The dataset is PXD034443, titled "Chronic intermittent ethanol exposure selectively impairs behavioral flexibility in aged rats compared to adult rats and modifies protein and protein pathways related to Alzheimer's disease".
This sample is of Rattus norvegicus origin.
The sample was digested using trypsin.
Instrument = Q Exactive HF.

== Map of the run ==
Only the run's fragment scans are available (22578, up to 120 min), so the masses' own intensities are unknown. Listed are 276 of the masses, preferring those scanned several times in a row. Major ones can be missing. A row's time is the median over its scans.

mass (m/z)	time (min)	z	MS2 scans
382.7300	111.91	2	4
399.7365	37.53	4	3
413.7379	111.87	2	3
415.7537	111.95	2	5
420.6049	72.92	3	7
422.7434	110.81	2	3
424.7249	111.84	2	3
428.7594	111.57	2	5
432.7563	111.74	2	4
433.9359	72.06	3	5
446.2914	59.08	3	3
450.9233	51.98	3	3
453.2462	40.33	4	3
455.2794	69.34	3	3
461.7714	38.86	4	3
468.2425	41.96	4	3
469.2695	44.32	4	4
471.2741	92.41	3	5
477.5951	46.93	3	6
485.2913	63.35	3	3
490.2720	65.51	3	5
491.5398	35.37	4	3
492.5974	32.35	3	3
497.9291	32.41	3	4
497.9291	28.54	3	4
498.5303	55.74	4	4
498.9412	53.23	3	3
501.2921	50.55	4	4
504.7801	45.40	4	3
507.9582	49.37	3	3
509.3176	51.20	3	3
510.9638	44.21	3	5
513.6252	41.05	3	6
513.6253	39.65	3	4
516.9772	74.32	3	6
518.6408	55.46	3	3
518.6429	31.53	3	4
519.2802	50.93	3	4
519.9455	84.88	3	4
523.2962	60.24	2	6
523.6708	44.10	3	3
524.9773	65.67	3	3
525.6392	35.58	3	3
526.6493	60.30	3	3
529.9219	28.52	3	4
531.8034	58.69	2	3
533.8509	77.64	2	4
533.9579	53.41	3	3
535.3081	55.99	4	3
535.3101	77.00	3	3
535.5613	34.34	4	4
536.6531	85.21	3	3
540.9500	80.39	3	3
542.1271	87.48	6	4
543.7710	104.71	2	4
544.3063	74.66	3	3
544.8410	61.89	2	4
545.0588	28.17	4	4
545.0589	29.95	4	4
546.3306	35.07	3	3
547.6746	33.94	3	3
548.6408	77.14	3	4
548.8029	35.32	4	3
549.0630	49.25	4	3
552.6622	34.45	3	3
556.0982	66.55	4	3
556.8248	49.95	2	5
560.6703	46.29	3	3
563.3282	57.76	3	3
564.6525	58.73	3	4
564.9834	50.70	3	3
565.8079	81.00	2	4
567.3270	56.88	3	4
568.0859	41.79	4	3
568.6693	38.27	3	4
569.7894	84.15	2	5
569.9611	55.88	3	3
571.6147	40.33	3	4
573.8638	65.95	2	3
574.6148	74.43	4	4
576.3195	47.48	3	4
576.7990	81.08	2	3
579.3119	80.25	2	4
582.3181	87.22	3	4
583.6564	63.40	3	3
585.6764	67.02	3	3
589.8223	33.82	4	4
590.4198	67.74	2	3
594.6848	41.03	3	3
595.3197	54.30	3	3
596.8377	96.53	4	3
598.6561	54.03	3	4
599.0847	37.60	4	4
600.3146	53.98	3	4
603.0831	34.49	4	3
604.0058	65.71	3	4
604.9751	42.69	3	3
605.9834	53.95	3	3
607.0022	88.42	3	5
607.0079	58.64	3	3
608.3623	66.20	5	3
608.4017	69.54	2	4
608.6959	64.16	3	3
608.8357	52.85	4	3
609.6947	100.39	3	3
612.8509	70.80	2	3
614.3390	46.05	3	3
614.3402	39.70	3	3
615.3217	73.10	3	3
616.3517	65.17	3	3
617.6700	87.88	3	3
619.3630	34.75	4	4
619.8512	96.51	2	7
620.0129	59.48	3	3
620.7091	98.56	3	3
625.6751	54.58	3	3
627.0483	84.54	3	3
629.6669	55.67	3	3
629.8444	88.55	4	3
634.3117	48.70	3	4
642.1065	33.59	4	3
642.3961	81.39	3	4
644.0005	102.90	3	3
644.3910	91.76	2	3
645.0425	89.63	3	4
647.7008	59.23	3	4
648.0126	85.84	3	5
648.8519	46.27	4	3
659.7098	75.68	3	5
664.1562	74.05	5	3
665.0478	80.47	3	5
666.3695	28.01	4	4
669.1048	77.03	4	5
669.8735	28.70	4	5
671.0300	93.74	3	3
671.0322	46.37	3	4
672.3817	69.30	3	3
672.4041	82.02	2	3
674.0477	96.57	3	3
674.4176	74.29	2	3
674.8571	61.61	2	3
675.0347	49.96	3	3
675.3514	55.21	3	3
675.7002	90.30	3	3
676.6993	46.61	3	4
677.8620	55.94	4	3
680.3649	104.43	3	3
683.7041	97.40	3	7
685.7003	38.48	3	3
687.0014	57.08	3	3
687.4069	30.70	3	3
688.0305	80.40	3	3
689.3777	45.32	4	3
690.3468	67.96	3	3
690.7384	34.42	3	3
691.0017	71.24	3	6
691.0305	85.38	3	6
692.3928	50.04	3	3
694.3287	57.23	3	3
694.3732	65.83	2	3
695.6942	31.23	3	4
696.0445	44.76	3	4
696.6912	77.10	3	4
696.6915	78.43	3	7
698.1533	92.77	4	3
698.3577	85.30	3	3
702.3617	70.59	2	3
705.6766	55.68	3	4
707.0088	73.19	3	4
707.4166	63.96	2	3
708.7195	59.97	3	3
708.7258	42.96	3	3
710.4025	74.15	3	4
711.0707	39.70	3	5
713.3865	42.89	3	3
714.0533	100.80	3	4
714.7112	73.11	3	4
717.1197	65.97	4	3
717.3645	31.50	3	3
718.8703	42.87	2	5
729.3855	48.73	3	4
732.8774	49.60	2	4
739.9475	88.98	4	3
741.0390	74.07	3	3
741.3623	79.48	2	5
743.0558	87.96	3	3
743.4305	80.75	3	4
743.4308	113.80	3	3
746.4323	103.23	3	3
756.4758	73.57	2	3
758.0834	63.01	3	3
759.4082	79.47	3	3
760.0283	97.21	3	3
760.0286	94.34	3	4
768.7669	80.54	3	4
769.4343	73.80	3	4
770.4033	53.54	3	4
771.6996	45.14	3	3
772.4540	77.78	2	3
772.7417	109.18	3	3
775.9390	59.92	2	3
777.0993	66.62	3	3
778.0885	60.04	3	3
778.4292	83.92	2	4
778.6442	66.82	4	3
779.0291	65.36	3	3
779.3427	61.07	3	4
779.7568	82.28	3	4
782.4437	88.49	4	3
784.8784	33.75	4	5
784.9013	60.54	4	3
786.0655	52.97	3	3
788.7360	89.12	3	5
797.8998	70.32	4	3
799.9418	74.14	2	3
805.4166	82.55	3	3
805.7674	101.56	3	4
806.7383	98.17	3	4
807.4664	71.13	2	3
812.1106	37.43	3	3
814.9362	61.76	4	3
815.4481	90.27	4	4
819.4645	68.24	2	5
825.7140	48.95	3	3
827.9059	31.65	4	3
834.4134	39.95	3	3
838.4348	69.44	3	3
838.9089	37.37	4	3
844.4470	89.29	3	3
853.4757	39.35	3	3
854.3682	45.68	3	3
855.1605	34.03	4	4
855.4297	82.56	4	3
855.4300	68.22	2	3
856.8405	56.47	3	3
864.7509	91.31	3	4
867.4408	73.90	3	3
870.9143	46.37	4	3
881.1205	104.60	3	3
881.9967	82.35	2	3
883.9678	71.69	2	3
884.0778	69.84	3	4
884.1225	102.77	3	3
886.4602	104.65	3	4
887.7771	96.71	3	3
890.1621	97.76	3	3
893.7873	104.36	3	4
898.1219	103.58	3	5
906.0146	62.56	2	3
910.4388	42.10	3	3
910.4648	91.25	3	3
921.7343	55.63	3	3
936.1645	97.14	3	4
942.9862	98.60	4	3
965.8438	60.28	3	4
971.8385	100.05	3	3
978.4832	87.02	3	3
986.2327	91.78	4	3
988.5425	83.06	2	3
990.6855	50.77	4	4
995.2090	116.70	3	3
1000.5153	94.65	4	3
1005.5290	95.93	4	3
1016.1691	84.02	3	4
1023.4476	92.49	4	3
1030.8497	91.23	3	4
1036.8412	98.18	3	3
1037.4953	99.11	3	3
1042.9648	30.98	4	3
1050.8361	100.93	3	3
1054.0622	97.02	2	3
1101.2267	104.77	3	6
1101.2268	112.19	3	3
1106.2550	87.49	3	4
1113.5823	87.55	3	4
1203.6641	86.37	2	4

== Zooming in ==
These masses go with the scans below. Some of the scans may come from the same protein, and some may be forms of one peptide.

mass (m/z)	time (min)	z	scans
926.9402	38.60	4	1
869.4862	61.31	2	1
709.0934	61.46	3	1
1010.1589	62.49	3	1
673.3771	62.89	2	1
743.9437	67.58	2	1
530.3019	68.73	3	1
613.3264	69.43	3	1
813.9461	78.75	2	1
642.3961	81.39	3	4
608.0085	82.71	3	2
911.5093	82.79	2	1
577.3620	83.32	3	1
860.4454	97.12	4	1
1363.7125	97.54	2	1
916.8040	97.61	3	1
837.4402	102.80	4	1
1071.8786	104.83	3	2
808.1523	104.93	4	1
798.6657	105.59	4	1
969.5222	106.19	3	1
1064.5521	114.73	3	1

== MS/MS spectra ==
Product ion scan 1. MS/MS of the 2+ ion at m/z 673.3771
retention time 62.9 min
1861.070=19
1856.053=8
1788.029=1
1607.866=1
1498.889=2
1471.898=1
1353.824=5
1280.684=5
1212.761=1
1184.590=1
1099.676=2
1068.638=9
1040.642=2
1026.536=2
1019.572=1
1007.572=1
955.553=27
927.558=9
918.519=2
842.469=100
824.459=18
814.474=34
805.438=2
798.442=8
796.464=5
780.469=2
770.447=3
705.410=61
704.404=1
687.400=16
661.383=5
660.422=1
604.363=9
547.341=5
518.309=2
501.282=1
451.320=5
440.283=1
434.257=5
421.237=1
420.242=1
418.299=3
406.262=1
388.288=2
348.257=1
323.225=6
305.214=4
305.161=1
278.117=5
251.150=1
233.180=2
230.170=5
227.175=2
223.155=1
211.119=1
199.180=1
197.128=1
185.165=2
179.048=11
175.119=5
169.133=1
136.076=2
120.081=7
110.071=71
Best match: (tmtpro)-EIGTHILVC(cam) (high, 99%)
Protein: Trafficking protein particle complex subunit 13 (Trappc13, Q5M887)
Assigned peaks: {"179.048": "y1", "278.117": "y2", "434.257": "b1", "547.341": "b2", "604.363": "b3", "705.410": "b4", "842.469": "b5", "955.553": "b6", "1068.638": "b7", "687.400": "b4-H2O", "824.459": "b5-H2O", "406.262": "a1", "814.474": "a5", "927.558": "a6", "1040.642": "a7", "199.180": "internal IL-CO", "223.155": "internal HI-CO", "227.175": "internal IL", "251.150": "internal HI", "110.071": "immonium H", "305.214": "intact tag"}

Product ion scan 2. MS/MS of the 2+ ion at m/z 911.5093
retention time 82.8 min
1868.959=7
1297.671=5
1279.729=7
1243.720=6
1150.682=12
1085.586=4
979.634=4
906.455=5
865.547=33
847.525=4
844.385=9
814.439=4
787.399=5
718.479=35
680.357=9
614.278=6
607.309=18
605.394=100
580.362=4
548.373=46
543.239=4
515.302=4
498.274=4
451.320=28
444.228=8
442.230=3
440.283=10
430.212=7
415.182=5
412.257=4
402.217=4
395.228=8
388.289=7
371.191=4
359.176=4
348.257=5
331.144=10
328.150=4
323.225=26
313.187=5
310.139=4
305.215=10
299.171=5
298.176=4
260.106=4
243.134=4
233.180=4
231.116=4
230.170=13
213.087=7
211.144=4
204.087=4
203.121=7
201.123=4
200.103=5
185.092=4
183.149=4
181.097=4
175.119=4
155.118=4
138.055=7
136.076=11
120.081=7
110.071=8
Best match: VMAGALEGDIFIGPK(tmtpro) (low, 50%); else VMAGALEGDLFIGPK(tmtpro) (low, 50%)
The sequence fits with Ile and with Leu.
Protein: Alpha-centractin (Actr1a, P85515)
Assigned peaks (first sequence): {"451.320": "y1", "548.373": "y2", "605.394": "y3", "718.479": "y4", "865.547": "y5", "1150.682": "y8", "1279.729": "y9", "231.116": "b2", "359.176": "b4", "430.212": "b5", "844.385": "b9", "203.121": "a2", "402.217": "a5", "200.103": "internal AGA", "243.134": "internal LE", "260.106": "internal MAG", "313.187": "internal AGAL", "331.144": "internal MAGA", "371.191": "internal GALE", "415.182": "internal LEGD", "120.081": "immonium F", "305.215": "intact tag"}

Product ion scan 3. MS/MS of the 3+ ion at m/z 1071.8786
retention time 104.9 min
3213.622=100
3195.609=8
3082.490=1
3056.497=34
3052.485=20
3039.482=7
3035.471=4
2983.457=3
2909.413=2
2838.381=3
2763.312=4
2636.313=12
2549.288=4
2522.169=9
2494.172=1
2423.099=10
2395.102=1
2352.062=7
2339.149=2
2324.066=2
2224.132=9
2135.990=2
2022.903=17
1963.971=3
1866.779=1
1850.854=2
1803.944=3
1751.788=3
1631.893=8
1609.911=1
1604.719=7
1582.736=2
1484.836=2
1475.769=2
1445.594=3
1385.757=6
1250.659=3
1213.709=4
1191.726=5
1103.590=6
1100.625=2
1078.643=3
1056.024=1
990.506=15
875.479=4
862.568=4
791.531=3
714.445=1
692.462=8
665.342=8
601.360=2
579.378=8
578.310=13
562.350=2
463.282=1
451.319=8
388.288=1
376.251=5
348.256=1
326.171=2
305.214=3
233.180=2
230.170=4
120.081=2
Best match: (tmtpro)-ASDSPIDLFC(cam)GDFVGDISEAVIQK(tmtpro), carrying a sodium ion in place of a proton (+21.982 Da) at an undetermined site (fairly high, 90%)
Protein: Guanine deaminase (Gda, Q9WTT6)
Assigned peaks: {"451.319": "y1", "579.378": "y2", "692.462": "y3", "791.531": "y4", "862.568": "y5", "1078.643": "y7", "1191.726": "y8", "1609.911": "y12", "1803.944": "y14", "1963.971": "y15", "1056.024": "y16^2+", "2224.132": "y17", "2339.149": "y18", "2549.288": "y20", "2636.313": "y21", "2838.381": "y23", "376.251": "b1", "463.282": "b2", "578.310": "b3", "665.342": "b4", "875.479": "b6", "990.506": "b7", "1103.590": "b8", "1250.659": "b9", "1604.719": "b12", "1751.788": "b13", "1850.854": "b14", "2022.903": "b16", "2135.990": "b17", "2352.062": "b19", "2423.099": "b20", "2522.169": "b21", "2763.312": "b23", "562.350": "y2-NH3", "348.256": "a1", "2324.066": "a19", "2395.102": "a20", "2494.172": "a21", "3213.622": "parent", "326.171": "internal PID", "120.081": "immonium F", "305.214": "intact tag"}

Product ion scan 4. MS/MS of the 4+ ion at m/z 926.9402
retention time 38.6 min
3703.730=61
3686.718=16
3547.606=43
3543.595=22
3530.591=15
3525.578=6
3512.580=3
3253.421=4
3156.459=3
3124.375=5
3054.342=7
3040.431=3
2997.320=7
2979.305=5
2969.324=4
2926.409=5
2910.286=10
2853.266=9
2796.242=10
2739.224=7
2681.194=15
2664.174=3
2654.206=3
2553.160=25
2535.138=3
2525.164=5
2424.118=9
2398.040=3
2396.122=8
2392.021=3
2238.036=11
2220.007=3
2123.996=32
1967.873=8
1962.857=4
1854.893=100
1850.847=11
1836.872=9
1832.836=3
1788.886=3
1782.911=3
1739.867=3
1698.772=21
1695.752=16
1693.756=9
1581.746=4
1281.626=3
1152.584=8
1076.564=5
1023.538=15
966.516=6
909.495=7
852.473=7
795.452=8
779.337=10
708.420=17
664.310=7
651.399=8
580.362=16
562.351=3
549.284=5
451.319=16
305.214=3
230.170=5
Best match: (tmtpro)-EDDDNEK(tmtpro)REDPGDNWEEGGGGSGAEK(tmtpro) (high, 99%)
Protein: Protein CDV3 homolog (Cdv3, Q5XIM5)
Assigned peaks: {"451.319": "y1", "580.362": "y2", "651.399": "y3", "708.420": "y4", "795.452": "y5", "852.473": "y6", "909.495": "y7", "966.516": "y8", "1023.538": "y9", "1152.584": "y10", "1281.626": "y11", "1581.746": "y13", "1850.847": "y16", "2926.409": "y22", "3156.459": "y24", "549.284": "b2", "664.310": "b3", "779.337": "b4", "1739.867": "b9", "1854.893": "b10", "2123.996": "b13", "2238.036": "b14", "2424.118": "b15", "2553.160": "b16", "2739.224": "b18", "2796.242": "b19", "2853.266": "b20", "2910.286": "b21", "2997.320": "b22", "3054.342": "b23", "562.351": "y2-H2O", "1832.836": "y16-H2O", "1836.872": "b10-H2O", "2535.138": "b16-H2O", "2664.174": "b17-H2O", "2979.305": "b22-H2O", "2396.122": "a15", "2525.164": "a16", "2969.324": "a22", "305.214": "intact tag"}

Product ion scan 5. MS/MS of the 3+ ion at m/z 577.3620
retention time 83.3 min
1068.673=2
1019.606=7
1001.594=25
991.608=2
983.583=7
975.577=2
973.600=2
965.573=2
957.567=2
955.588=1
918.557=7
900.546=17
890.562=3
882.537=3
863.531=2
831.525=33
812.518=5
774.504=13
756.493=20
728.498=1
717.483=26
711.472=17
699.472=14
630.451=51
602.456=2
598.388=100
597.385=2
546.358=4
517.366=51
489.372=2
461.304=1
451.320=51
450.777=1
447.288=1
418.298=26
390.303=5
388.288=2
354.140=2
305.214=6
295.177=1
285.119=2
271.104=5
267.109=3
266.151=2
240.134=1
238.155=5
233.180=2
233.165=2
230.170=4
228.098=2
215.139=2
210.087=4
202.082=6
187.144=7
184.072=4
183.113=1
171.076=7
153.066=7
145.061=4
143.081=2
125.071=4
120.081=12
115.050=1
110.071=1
Best match: (tmtpro)-IVLSGGSTLFK(tmtpro) (high, 99%)
Protein: Alpha-centractin (Actr1a, P85515)
Assigned peaks: {"451.320": "y1", "598.388": "y2", "711.472": "y3", "812.518": "y4", "418.298": "b1", "517.366": "b2", "630.451": "b3", "717.483": "b4", "774.504": "b5", "831.525": "b6", "918.557": "b7", "1019.606": "b8", "699.472": "b4-H2O", "756.493": "b5-H2O", "900.546": "b7-H2O", "1001.594": "b8-H2O", "390.303": "a1", "489.372": "a2", "602.456": "a3", "890.562": "a7", "991.608": "a8", "115.050": "internal GG", "145.061": "internal SG", "184.072": "internal SGG-H2O", "187.144": "internal TL-CO", "202.082": "internal SGG", "215.139": "internal TL", "120.081": "immonium F", "305.214": "intact tag"}

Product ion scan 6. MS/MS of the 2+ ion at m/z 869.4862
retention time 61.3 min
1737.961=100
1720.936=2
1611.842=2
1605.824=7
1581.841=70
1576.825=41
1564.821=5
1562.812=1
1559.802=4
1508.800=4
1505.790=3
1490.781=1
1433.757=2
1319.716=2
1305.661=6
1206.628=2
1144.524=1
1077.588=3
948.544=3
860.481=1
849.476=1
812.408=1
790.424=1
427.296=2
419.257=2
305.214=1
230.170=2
Best match: none found

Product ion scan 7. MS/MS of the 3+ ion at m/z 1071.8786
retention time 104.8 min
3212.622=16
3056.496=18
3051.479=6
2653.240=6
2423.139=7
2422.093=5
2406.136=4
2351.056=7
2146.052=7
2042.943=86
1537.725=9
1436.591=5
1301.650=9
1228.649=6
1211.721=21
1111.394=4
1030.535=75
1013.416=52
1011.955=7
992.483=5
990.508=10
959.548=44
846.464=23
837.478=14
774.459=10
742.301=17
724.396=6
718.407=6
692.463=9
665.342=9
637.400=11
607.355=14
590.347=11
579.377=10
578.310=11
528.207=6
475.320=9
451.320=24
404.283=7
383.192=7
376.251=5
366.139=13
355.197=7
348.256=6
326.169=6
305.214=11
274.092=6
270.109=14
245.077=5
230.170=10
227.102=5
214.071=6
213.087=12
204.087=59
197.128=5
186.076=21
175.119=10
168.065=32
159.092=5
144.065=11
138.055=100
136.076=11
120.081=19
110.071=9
Best match: (tmtpro)-ASDSPIDLFC(cam)GDFVGDISEAVIQK(tmtpro) with a sodium ion in place of a proton (+21.982 Da); the site is not settled (low, 40%)
Protein: Guanine deaminase (Gda, Q9WTT6), if the peptide is right
Assigned peaks: {"451.320": "y1", "579.377": "y2", "692.463": "y3", "376.251": "b1", "578.310": "b3", "665.342": "b4", "990.508": "b7", "348.256": "a1", "120.081": "immonium F", "305.214": "intact tag"}

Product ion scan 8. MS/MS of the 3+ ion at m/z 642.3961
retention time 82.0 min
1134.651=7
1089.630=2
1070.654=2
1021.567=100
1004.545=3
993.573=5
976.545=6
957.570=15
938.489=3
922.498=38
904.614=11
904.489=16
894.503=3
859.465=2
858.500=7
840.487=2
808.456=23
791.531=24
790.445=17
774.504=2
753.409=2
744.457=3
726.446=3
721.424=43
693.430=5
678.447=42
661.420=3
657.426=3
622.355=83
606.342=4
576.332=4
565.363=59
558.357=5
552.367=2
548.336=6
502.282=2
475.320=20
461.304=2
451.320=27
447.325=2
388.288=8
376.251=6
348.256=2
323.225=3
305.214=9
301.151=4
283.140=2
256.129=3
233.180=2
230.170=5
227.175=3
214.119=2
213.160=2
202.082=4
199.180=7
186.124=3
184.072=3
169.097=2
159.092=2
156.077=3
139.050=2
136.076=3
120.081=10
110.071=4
Best match: (tmtpro)-AVM(ox)VSNVLLINK(tmtpro) (high, 99%)
Protein: Guanine deaminase (Gda, Q9WTT6)
Assigned peaks: {"451.320": "y1", "565.363": "y2", "678.447": "y3", "791.531": "y4", "904.614": "y5", "376.251": "b1", "475.320": "b2", "622.355": "b3", "721.424": "b4", "808.456": "b5", "922.498": "b6", "1021.567": "b7", "1134.651": "b8", "548.336": "y2-NH3", "661.420": "y3-NH3", "774.504": "y4-NH3", "558.357": "b3-CH4SO", "657.426": "b4-CH4SO", "744.457": "b5-CH4SO", "790.445": "b5-H2O", "858.500": "b6-CH4SO", "904.489": "b6-H2O", "957.570": "b7-CH4SO", "1004.545": "b7-NH3", "1070.654": "b8-CH4SO", "348.256": "a1", "447.325": "a2", "693.430": "a4", "894.503": "a6", "993.573": "a7", "184.072": "internal SN-H2O", "186.124": "internal NV-CO", "199.180": "internal LL-CO", "202.082": "internal SN", "213.160": "internal VL", "214.119": "internal NV", "227.175": "internal LL", "283.140": "internal VSN-H2O", "301.151": "internal VSN", "305.214": "intact tag"}

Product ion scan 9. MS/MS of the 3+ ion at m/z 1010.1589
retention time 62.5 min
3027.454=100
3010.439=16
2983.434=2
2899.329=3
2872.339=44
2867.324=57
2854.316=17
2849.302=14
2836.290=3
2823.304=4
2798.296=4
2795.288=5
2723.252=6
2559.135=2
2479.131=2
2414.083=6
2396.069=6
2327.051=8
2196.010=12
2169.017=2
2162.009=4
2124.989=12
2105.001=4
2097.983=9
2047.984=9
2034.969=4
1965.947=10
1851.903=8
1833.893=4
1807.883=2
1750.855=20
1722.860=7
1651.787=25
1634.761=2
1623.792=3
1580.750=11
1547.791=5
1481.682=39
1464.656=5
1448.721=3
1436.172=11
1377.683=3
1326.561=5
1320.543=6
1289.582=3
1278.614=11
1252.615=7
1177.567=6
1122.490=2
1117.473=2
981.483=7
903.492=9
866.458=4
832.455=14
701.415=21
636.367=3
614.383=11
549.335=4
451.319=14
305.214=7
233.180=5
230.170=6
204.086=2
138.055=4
Best match: (tmtpro)-PFSTEDRDNDVAVTNC(cam)AMSYK(tmtpro) (high, 99%)
Protein: Tenascin-R (Tnr, Q05546)
Assigned peaks: {"451.319": "y1", "614.383": "y2", "701.415": "y3", "832.455": "y4", "903.492": "y5", "1177.567": "y7", "1278.614": "y8", "1377.683": "y9", "1448.721": "y10", "1547.791": "y11", "2047.984": "y15", "549.335": "b2", "636.367": "b3", "866.458": "b5", "981.483": "b6", "1252.615": "b8", "1481.682": "b10", "1580.750": "b11", "1651.787": "b12", "1750.855": "b13", "1851.903": "b14", "1965.947": "b15", "1289.582": "b20^2+", "1464.656": "b10-NH3", "1634.761": "b12-NH3", "1833.893": "b14-H2O", "1623.792": "a12", "1722.860": "a13", "305.214": "intact tag"}

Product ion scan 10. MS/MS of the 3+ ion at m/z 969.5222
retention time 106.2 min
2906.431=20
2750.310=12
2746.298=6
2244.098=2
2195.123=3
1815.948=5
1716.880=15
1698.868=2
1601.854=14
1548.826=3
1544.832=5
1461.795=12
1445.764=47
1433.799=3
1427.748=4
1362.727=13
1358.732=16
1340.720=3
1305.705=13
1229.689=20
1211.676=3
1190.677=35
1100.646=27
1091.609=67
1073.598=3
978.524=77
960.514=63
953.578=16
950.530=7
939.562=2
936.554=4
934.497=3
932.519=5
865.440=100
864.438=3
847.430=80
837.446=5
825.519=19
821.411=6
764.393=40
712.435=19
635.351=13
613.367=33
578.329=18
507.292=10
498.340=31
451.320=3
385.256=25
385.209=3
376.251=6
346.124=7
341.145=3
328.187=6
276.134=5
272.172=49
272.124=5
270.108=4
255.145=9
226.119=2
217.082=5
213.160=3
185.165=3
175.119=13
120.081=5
Best match: (tmtpro)-AMAGETILVDGVSEEFQLVDLLPR (high, 99%)
Protein: Tenascin-R (Tnr, Q05546)
Assigned peaks: {"175.119": "y1", "272.172": "y2", "385.256": "y3", "498.340": "y4", "613.367": "y5", "712.435": "y6", "825.519": "y7", "953.578": "y8", "1100.646": "y9", "1229.689": "y10", "1358.732": "y11", "1445.764": "y12", "1544.832": "y13", "1601.854": "y14", "1716.880": "y15", "1815.948": "y16", "376.251": "b1", "507.292": "b2", "578.329": "b3", "635.351": "b4", "764.393": "b5", "865.440": "b6", "978.524": "b7", "1091.609": "b8", "1190.677": "b9", "1305.705": "b10", "1362.727": "b11", "1461.795": "b12", "1548.826": "b13", "2195.123": "b18", "255.145": "y2-NH3", "936.554": "y8-NH3", "1211.676": "y10-H2O", "1340.720": "y11-H2O", "1427.748": "y12-H2O", "1698.868": "y15-H2O", "847.430": "b6-H2O", "960.514": "b7-H2O", "1073.598": "b8-H2O", "837.446": "a6", "950.530": "a7", "1433.799": "a12", "185.165": "internal LV-CO", "213.160": "internal LV", "217.082": "internal SE", "272.124": "internal VDG", "276.134": "internal FQ", "328.187": "internal LVD", "346.124": "internal SEE", "385.209": "internal LVDG", "120.081": "immonium F"}

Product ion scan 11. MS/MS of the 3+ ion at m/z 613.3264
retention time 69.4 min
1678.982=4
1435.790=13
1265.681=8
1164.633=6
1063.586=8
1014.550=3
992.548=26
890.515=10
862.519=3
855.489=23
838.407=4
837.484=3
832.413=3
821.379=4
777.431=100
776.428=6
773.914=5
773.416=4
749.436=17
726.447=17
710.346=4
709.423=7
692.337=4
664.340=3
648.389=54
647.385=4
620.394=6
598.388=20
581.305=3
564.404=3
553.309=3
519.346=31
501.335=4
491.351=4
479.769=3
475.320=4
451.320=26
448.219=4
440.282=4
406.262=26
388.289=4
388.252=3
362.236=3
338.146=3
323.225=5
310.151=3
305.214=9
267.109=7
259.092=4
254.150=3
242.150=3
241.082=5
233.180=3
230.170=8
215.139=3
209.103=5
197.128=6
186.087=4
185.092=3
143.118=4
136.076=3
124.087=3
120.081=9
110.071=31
Best match: not identified

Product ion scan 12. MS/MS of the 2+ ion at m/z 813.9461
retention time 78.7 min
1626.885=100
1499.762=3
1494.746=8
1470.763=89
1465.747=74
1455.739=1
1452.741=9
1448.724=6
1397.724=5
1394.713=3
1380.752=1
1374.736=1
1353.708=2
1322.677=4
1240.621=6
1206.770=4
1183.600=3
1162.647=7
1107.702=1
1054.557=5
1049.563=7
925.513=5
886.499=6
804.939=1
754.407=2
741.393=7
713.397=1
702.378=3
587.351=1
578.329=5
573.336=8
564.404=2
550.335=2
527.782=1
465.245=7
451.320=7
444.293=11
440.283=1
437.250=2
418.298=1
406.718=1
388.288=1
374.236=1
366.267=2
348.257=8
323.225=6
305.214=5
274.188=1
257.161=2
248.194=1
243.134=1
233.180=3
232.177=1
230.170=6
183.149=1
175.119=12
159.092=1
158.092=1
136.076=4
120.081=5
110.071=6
Best match: (tmtpro)-C(cam)LYALEEGIVR (high, 99%)
Protein: Large ribosomal subunit protein bL27m (Mrpl27, A6HI62)
Assigned peaks: {"175.119": "y1", "274.188": "y2", "444.293": "y4", "573.336": "y5", "702.378": "y6", "886.499": "y8", "1049.563": "y9", "1162.647": "y10", "465.245": "b1", "578.329": "b2", "741.393": "b3", "925.513": "b5", "1054.557": "b6", "1183.600": "b7", "1240.621": "b8", "1353.708": "b9", "158.092": "y1-NH3", "257.161": "y2-NH3", "437.250": "a1", "550.335": "a2", "713.397": "a3", "804.939": "parent-H2O^2+", "1626.885": "parent", "136.076": "immonium Y", "305.214": "intact tag"}

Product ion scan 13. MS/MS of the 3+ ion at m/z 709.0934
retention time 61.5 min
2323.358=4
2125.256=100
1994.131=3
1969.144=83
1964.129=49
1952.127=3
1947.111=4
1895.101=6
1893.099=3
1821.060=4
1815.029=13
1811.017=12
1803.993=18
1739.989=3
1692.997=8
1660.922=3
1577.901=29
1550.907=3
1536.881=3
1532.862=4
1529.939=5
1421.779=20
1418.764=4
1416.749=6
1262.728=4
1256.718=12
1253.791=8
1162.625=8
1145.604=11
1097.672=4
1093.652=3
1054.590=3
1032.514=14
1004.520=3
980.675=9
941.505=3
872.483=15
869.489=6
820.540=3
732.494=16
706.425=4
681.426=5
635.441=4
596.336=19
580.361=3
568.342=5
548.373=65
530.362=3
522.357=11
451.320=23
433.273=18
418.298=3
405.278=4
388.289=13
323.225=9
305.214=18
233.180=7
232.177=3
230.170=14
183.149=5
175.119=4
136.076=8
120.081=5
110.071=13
Best match: (tmtpro)-QYLYC(cam)LK(tmtpro)PK(tmtpro) (high, 99%)
Protein: Trafficking protein particle complex subunit 13 (Trappc13, Q5M887)
Assigned peaks: {"451.320": "y1", "548.373": "y2", "980.675": "y3", "1253.791": "y5", "1529.939": "y7", "1692.997": "y8", "433.273": "b1", "596.336": "b2", "872.483": "b4", "1032.514": "b5", "1145.604": "b6", "1577.901": "b7", "530.362": "y2-H2O", "405.278": "a1", "568.342": "a2", "681.426": "a3", "1004.520": "a5", "2125.256": "parent", "706.425": "internal C(cam)LK(tmtpro)", "869.489": "internal YC(cam)LK(tmtpro)", "136.076": "immonium Y", "305.214": "intact tag"}

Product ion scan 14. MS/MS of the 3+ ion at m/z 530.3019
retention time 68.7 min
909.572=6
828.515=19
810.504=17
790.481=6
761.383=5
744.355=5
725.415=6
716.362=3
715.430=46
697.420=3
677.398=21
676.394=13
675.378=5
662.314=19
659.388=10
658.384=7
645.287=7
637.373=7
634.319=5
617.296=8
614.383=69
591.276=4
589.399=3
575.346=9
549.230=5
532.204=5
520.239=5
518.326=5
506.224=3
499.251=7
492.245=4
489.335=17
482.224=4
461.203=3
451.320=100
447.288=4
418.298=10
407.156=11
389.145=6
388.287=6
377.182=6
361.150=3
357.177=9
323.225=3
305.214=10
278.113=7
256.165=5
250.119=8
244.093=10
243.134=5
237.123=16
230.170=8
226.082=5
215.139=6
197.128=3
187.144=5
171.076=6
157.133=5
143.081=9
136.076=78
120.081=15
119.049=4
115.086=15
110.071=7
Best match: AAIENYVLTYK(tmtpro) (high, 99%)
Protein: Tenascin-R (Tnr, Q05546)
Assigned peaks: {"451.320": "y1", "614.383": "y2", "715.430": "y3", "828.515": "y4", "143.081": "b2", "256.165": "b3", "499.251": "b5", "662.314": "b6", "761.383": "b7", "697.420": "y3-H2O", "810.504": "y4-H2O", "909.572": "y5-H2O", "482.224": "b5-NH3", "645.287": "b6-NH3", "744.355": "b7-NH3", "115.086": "a2", "634.319": "a6", "187.144": "internal LT-CO", "197.128": "internal LT-H2O", "215.139": "internal LT", "226.082": "internal EN-H2O", "243.134": "internal IE", "244.093": "internal EN", "250.119": "internal NY-CO", "278.113": "internal NY", "357.177": "internal IEN", "377.182": "internal NYV", "389.145": "internal ENY-H2O", "407.156": "internal ENY", "506.224": "internal ENYV", "520.239": "internal IENY", "136.076": "immonium Y", "305.214": "intact tag"}

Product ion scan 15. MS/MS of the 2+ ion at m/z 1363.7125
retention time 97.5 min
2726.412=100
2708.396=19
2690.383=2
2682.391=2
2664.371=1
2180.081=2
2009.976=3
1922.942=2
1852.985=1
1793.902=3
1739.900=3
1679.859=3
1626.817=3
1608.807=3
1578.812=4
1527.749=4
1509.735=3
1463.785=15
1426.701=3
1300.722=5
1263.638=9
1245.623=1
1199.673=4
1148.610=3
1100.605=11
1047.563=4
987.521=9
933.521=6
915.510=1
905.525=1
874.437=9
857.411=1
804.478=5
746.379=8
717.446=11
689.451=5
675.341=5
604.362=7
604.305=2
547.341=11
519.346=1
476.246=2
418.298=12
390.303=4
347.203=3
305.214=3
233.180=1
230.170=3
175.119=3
Best match: (tmtpro)-LEGLSENTDYTVLLQAAQEATR (high, 99%)
Protein: Tenascin-R (Tnr, Q05546)
Assigned peaks: {"175.119": "y1", "347.203": "y3", "476.246": "y4", "604.305": "y5", "675.341": "y6", "746.379": "y7", "874.437": "y8", "987.521": "y9", "1100.605": "y10", "1199.673": "y11", "1300.722": "y12", "1463.785": "y13", "1578.812": "y14", "1679.859": "y15", "1793.902": "y16", "1922.942": "y17", "2009.976": "y18", "2180.081": "y20", "418.298": "b1", "547.341": "b2", "604.362": "b3", "717.446": "b4", "804.478": "b5", "933.521": "b6", "1047.563": "b7", "1148.610": "b8", "1263.638": "b9", "1426.701": "b10", "1527.749": "b11", "1626.817": "b12", "1739.900": "b13", "1852.985": "b14", "857.411": "y8-NH3", "915.510": "b6-H2O", "1245.623": "b9-H2O", "1509.735": "b11-H2O", "1608.807": "b12-H2O", "390.303": "a1", "519.346": "a2", "689.451": "a4", "905.525": "a6", "2726.412": "parent", "305.214": "intact tag"}

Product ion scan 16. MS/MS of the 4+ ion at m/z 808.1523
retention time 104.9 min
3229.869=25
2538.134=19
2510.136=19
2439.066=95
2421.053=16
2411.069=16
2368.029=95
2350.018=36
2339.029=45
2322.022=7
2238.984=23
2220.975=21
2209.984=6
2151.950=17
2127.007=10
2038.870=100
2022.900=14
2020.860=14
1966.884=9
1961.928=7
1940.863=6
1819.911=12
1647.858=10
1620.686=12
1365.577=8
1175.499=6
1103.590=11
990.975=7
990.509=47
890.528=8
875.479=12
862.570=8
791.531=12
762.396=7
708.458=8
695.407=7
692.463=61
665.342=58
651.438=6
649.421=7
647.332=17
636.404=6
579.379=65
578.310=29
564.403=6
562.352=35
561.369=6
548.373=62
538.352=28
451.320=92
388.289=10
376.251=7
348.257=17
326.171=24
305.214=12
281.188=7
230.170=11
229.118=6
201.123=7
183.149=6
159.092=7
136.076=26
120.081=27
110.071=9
Relative to scan 3, the neutral mass is about 15.97 Da heavier. Shared peaks include that scan's b6, b7, b8, y1, y2, y3, y4 and y5. Shifted by that mass: that scan's b12 to 1620.686, b16 to 2038.870, b17 to 2151.950, b19 to 2368.029, b20 to 2439.066.
Best match: (tmtpro)-ASDSPIDLFC(cam)GDFVGDISEAVIQK(tmtpro) with a calcium ion in place of two protons (+37.947 Da) (unlocalised) (fairly high, 90%)
Protein: Guanine deaminase (Gda, Q9WTT6)
Assigned peaks: {"451.320": "y1", "579.379": "y2", "692.463": "y3", "791.531": "y4", "862.570": "y5", "1819.911": "y14", "2127.007": "y16", "376.251": "b1", "578.310": "b3", "665.342": "b4", "762.396": "b5", "875.479": "b6", "990.509": "b7", "1103.590": "b8", "1620.686": "b12", "2038.870": "b16", "2151.950": "b17", "2238.984": "b18", "2368.029": "b19", "2439.066": "b20", "2538.134": "b21", "561.369": "y2-H2O", "562.352": "y2-NH3", "1961.928": "y15-H2O", "647.332": "b4-H2O", "2020.860": "b16-H2O", "2220.975": "b18-H2O", "2350.018": "b19-H2O", "2421.053": "b20-H2O", "348.257": "a1", "2411.069": "a20", "2510.136": "a21", "201.123": "internal IS", "229.118": "internal ID", "326.171": "internal PID", "120.081": "immonium F", "305.214": "intact tag"}

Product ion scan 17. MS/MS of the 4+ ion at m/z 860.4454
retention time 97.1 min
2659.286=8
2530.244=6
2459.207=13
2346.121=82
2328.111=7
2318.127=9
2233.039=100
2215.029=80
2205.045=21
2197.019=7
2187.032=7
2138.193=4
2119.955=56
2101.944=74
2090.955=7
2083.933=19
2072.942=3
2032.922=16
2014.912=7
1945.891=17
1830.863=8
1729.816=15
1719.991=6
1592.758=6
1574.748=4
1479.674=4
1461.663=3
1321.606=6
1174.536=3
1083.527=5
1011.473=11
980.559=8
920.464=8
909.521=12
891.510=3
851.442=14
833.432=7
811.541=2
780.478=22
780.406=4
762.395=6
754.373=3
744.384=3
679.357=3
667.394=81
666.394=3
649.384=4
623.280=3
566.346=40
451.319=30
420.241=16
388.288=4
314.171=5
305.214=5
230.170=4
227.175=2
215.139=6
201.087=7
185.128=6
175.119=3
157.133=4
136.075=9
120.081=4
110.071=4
Best match: (tmtpro)-N(deam)GTTTAC(cam)YFGTIHTDSSLILAEITDK(tmtpro) (high, 99%)
Protein: Guanine deaminase (Gda, Q9WTT6)
Assigned peaks: {"451.319": "y1", "566.346": "y2", "667.394": "y3", "780.478": "y4", "909.521": "y5", "980.559": "y6", "420.241": "b1", "679.357": "b4", "780.406": "b5", "851.442": "b6", "1011.473": "b7", "1174.536": "b8", "1321.606": "b9", "1479.674": "b11", "1592.758": "b12", "1729.816": "b13", "1830.863": "b14", "1945.891": "b15", "2032.922": "b16", "2119.955": "b17", "2233.039": "b18", "2346.121": "b19", "2459.207": "b20", "2530.244": "b21", "2659.286": "b22", "649.384": "y3-H2O", "891.510": "y5-H2O", "762.395": "b5-H2O", "833.432": "b6-H2O", "1461.663": "b11-H2O", "1574.748": "b12-H2O", "2014.912": "b16-H2O", "2101.944": "b17-H2O", "2215.029": "b18-H2O", "2328.111": "b19-H2O", "2205.045": "a18", "2318.127": "a19", "157.133": "internal LA-CO", "185.128": "internal LA", "201.087": "internal AE", "215.139": "internal TI", "227.175": "internal LI", "314.171": "internal LAE", "110.071": "immonium H", "120.081": "immonium F", "136.075": "immonium Y", "305.214": "intact tag"}

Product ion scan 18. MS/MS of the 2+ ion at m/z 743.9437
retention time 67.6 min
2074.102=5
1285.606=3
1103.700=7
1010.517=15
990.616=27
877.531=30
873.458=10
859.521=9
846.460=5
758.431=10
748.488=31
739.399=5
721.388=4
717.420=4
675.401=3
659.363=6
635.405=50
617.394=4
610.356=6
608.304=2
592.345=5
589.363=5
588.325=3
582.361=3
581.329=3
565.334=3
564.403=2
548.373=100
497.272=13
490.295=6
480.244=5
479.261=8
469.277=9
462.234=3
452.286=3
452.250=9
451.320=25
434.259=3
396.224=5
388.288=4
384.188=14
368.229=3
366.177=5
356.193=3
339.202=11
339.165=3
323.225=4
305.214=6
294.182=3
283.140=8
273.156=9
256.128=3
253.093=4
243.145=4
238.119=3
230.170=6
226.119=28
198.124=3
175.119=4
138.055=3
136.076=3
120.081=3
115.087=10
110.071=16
Best match: unidentified

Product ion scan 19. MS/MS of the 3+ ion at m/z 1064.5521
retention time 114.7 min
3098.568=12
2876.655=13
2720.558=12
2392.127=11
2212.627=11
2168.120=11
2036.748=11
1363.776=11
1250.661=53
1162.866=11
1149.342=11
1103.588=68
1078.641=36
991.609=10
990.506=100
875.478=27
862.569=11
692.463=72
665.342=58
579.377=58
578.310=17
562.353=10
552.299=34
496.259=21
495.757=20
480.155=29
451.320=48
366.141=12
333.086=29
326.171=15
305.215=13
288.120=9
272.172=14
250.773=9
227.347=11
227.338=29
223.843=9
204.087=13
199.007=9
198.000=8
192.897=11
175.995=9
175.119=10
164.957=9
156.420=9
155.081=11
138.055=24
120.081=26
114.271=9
Against scan 3, the neutral mass is about 21.98 Da lighter. Shared peaks include that scan's b7, b8, b9, y1, y2, y3, y5 and y7.
Best match: (tmtpro)-ASDSPIDLFC(cam)GDFVGDISEAVIQK(tmtpro) (high, 99%)
Protein: Guanine deaminase (Gda, Q9WTT6)
Assigned peaks: {"451.320": "y1", "579.377": "y2", "692.463": "y3", "862.569": "y5", "991.609": "y6", "1078.641": "y7", "1363.776": "y10", "578.310": "b3", "665.342": "b4", "875.478": "b6", "990.506": "b7", "1103.588": "b8", "1250.661": "b9", "562.353": "y2-NH3", "288.120": "internal SEA", "326.171": "internal PID", "333.086": "internal C(cam)GD", "480.155": "internal FC(cam)GD", "120.081": "immonium F", "305.215": "intact tag"}

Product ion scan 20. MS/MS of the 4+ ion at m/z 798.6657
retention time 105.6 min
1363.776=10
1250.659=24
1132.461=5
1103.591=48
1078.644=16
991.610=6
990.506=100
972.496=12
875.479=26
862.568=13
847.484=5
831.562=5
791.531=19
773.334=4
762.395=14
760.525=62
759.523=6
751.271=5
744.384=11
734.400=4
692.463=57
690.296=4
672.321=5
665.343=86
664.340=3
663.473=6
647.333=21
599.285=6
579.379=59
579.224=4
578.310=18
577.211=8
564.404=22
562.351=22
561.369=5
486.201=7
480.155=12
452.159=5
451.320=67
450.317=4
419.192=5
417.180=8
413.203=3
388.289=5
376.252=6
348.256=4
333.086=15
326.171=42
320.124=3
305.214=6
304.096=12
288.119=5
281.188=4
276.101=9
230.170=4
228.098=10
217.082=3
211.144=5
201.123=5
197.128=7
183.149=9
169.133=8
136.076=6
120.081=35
The same neutral mass as scan 19, in a different charge state, but 9 min earlier. Shared peaks include scan 19's b9, y1, y2, y3, y5, y6, y7 and y10.
Best match: (tmtpro)-ASDSPIDLFC(cam)GDFVGDISEAVIQK(tmtpro) (high, 99%)
Protein: Guanine deaminase (Gda, Q9WTT6)
Assigned peaks: {"451.320": "y1", "579.379": "y2", "692.463": "y3", "791.531": "y4", "862.568": "y5", "991.610": "y6", "1078.644": "y7", "1363.776": "y10", "376.252": "b1", "578.310": "b3", "665.343": "b4", "762.395": "b5", "875.479": "b6", "990.506": "b7", "1103.591": "b8", "1250.659": "b9", "561.369": "y2-H2O", "562.351": "y2-NH3", "647.333": "b4-H2O", "744.384": "b5-H2O", "972.496": "b7-H2O", "348.256": "a1", "734.400": "a5", "847.484": "a6", "183.149": "internal PI-CO", "201.123": "internal IS", "211.144": "internal PI", "217.082": "internal SE", "288.119": "internal SEA", "320.124": "internal GDF", "326.171": "internal PID", "333.086": "internal C(cam)GD", "413.203": "internal DSPI", "419.192": "internal GDFV", "480.155": "internal FC(cam)GD", "120.081": "immonium F", "305.214": "intact tag"}

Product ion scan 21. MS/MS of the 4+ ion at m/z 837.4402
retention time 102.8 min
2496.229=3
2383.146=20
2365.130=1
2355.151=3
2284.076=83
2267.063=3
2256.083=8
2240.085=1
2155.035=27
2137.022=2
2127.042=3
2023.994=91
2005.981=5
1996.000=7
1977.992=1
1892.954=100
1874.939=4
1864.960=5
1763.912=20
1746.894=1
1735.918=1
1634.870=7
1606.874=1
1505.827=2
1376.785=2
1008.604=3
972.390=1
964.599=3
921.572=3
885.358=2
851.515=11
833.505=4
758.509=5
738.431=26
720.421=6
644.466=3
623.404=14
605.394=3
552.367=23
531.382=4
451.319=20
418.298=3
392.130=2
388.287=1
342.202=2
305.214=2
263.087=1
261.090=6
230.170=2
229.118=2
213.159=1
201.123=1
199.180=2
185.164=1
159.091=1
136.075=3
Best match: (tmtpro)-LILNYSPRDEEEEMMEVLLDATK(tmtpro) (high, 99%)
Protein: Tenascin-R (Tnr, Q05546)
Assigned peaks: {"451.319": "y1", "552.367": "y2", "623.404": "y3", "738.431": "y4", "851.515": "y5", "964.599": "y6", "418.298": "b1", "531.382": "b2", "644.466": "b3", "758.509": "b4", "921.572": "b5", "1008.604": "b6", "1376.785": "b9", "1505.827": "b10", "1634.870": "b11", "1763.912": "b12", "1892.954": "b13", "2023.994": "b14", "2155.035": "b15", "2284.076": "b16", "2383.146": "b17", "2496.229": "b18", "605.394": "y3-H2O", "720.421": "y4-H2O", "833.505": "y5-H2O", "1746.894": "b12-NH3", "1874.939": "b13-H2O", "2005.981": "b14-H2O", "2137.022": "b15-H2O", "2267.063": "b16-NH3", "2365.130": "b17-H2O", "1606.874": "a11", "1735.918": "a12", "1864.960": "a13", "1996.000": "a14", "2127.042": "a15", "2256.083": "a16", "2355.151": "a17", "185.164": "internal VL-CO", "201.123": "internal EV-CO", "213.159": "internal VL", "229.118": "internal EV", "261.090": "internal EM", "263.087": "internal MM", "342.202": "internal EVL", "392.130": "internal EMM", "136.075": "immonium Y", "305.214": "intact tag"}

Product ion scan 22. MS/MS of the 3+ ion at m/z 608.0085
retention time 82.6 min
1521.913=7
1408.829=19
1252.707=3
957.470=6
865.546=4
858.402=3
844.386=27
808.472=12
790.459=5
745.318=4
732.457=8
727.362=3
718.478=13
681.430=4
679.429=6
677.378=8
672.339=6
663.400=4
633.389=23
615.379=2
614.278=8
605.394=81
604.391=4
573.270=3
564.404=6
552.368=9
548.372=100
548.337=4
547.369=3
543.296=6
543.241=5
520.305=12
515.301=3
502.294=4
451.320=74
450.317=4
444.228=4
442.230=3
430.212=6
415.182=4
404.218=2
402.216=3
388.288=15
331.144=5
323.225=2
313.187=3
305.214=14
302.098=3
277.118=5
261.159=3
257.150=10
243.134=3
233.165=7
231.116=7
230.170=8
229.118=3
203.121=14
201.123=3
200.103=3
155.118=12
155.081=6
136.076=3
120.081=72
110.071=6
Best match: VMAGALEGDIFIGPK(tmtpro) (low, 50%); else VMAGALEGDLFIGPK(tmtpro) (low, 50%)
The sequence fits with Ile and with Leu.
Protein: Alpha-centractin (Actr1a, P85515)
Assigned peaks (first sequence): {"451.320": "y1", "548.372": "y2", "605.394": "y3", "718.478": "y4", "865.546": "y5", "231.116": "b2", "430.212": "b5", "543.296": "b6", "672.339": "b7", "844.386": "b9", "957.470": "b10", "203.121": "a2", "402.216": "a5", "515.301": "a6", "155.081": "internal GP", "200.103": "internal AGA", "201.123": "internal DI-CO", "229.118": "internal DI", "233.165": "internal IF-CO", "243.134": "internal LE", "261.159": "internal IF", "302.098": "internal EGD", "313.187": "internal AGAL", "331.144": "internal MAGA", "415.182": "internal LEGD", "120.081": "immonium F", "305.214": "intact tag"}

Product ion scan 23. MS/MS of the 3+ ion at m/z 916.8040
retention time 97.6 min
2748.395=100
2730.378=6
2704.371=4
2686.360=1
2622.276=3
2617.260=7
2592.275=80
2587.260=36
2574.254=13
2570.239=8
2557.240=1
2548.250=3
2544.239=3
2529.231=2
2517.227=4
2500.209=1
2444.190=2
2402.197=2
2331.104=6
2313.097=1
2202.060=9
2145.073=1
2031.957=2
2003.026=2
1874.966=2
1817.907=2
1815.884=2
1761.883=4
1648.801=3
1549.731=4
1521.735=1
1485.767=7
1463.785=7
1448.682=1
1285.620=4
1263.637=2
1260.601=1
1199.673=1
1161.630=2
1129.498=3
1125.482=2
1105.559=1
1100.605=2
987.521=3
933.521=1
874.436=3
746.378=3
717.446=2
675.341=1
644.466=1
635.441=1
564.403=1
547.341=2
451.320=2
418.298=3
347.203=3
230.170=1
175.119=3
Relative to scan 15, the neutral mass is about 21.98 Da heavier. Recurring here: that scan's y3, y6, y7, y8, y9, y10, y11 and y13. Moved by the same mass: that scan's b9 to 1285.620, b10 to 1448.682, b11 to 1549.731, b12 to 1648.801, b13 to 1761.883.
Best match: (tmtpro)-LEGLSENTDYTVLLQAAQEATR with a sodium ion in place of a proton (+21.982 Da); the site is not settled (fairly high, 90%)
Protein: Tenascin-R (Tnr, Q05546)
Assigned peaks: {"175.119": "y1", "347.203": "y3", "675.341": "y6", "746.378": "y7", "874.436": "y8", "987.521": "y9", "1100.605": "y10", "1199.673": "y11", "1463.785": "y13", "1815.884": "y16", "2031.957": "y18", "2202.060": "y20", "2331.104": "y21", "418.298": "b1", "547.341": "b2", "717.446": "b4", "933.521": "b6", "1285.620": "b9", "1448.682": "b10", "1549.731": "b11", "1648.801": "b12", "1761.883": "b13", "1874.966": "b14", "2003.026": "b15", "2402.197": "b19", "2313.097": "y21-H2O", "2557.240": "b21-NH3", "1521.735": "a11", "2748.395": "parent"}

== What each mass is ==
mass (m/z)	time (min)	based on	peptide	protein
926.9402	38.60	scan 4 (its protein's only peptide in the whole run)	(tmtpro)-EDDDNEK(tmtpro)REDPGDNWEEGGGGSGAEK(tmtpro)	Cdv3 (rests on one peptide)
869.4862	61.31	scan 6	no label	-
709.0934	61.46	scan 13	(tmtpro)-QYLYC(cam)LK(tmtpro)PK(tmtpro)	Trappc13
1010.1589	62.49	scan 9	(tmtpro)-PFSTEDRDNDVAVTNC(cam)AMSYK(tmtpro)	Tnr
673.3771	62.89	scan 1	(tmtpro)-EIGTHILVC(cam)	Trappc13
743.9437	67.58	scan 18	no label	-
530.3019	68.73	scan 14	AAIENYVLTYK(tmtpro)	Tnr
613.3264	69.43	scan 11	no label	-
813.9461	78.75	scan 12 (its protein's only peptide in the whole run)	(tmtpro)-C(cam)LYALEEGIVR	Mrpl27 (rests on one peptide)
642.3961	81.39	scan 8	(tmtpro)-AVM(ox)VSNVLLINK(tmtpro)	Gda
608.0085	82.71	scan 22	VMAGALEGDIFIGPK(tmtpro) (I or L uncertain)	Actr1a
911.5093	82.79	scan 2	VMAGALEGDIFIGPK(tmtpro) (I or L uncertain)	Actr1a
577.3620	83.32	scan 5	(tmtpro)-IVLSGGSTLFK(tmtpro)	Actr1a
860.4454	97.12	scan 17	(tmtpro)-N(deam)GTTTAC(cam)YFGTIHTDSSLILAEITDK(tmtpro)	Gda
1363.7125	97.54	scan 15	(tmtpro)-LEGLSENTDYTVLLQAAQEATR	Tnr
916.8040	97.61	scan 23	(tmtpro)-LEGLSENTDYTVLLQAAQEATR with a sodium ion in place of a proton (+21.982 Da); the site is not settled	Tnr
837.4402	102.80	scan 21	(tmtpro)-LILNYSPRDEEEEMMEVLLDATK(tmtpro)	Tnr
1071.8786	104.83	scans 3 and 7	(tmtpro)-ASDSPIDLFC(cam)GDFVGDISEAVIQK(tmtpro) with a sodium ion in place of a proton (+21.982 Da); the site is not settled	Gda
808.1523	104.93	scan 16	(tmtpro)-ASDSPIDLFC(cam)GDFVGDISEAVIQK(tmtpro), carrying a calcium ion in place of two protons (+37.947 Da) at an undetermined site	Gda
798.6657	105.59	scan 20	(tmtpro)-ASDSPIDLFC(cam)GDFVGDISEAVIQK(tmtpro)	Gda
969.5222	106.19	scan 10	(tmtpro)-AMAGETILVDGVSEEFQLVDLLPR	Tnr
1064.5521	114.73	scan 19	(tmtpro)-ASDSPIDLFC(cam)GDFVGDISEAVIQK(tmtpro)	Gda

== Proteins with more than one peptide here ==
- Scans 1 and 13: 2 peptides of Trafficking protein particle complex subunit 13 (Trappc13, Q5M887). These scans cover residues 138-146 and 250-258 of its 418 residues.
- Scans 2, 5 and 22: 2 peptides of Alpha-centractin (Actr1a, P85515). These scans cover residues 47-61 and 298-308 of its 376 residues.
- Scans 3, 8, 16, 17, 19 and 20: 3 peptides of Guanine deaminase (Gda, Q9WTT6). These scans cover residues 134-159, 346-357 and 404-427 of its 454 residues. Scan 7 may belong here too.
- Scans 9, 10, 14, 15, 21 and 23: 5 peptides of Tenascin-R (Tnr, Q05546). These scans cover residues 803-825, 989-1012, 1064-1074, 1094-1115 and 1273-1293 of its 1356 residues.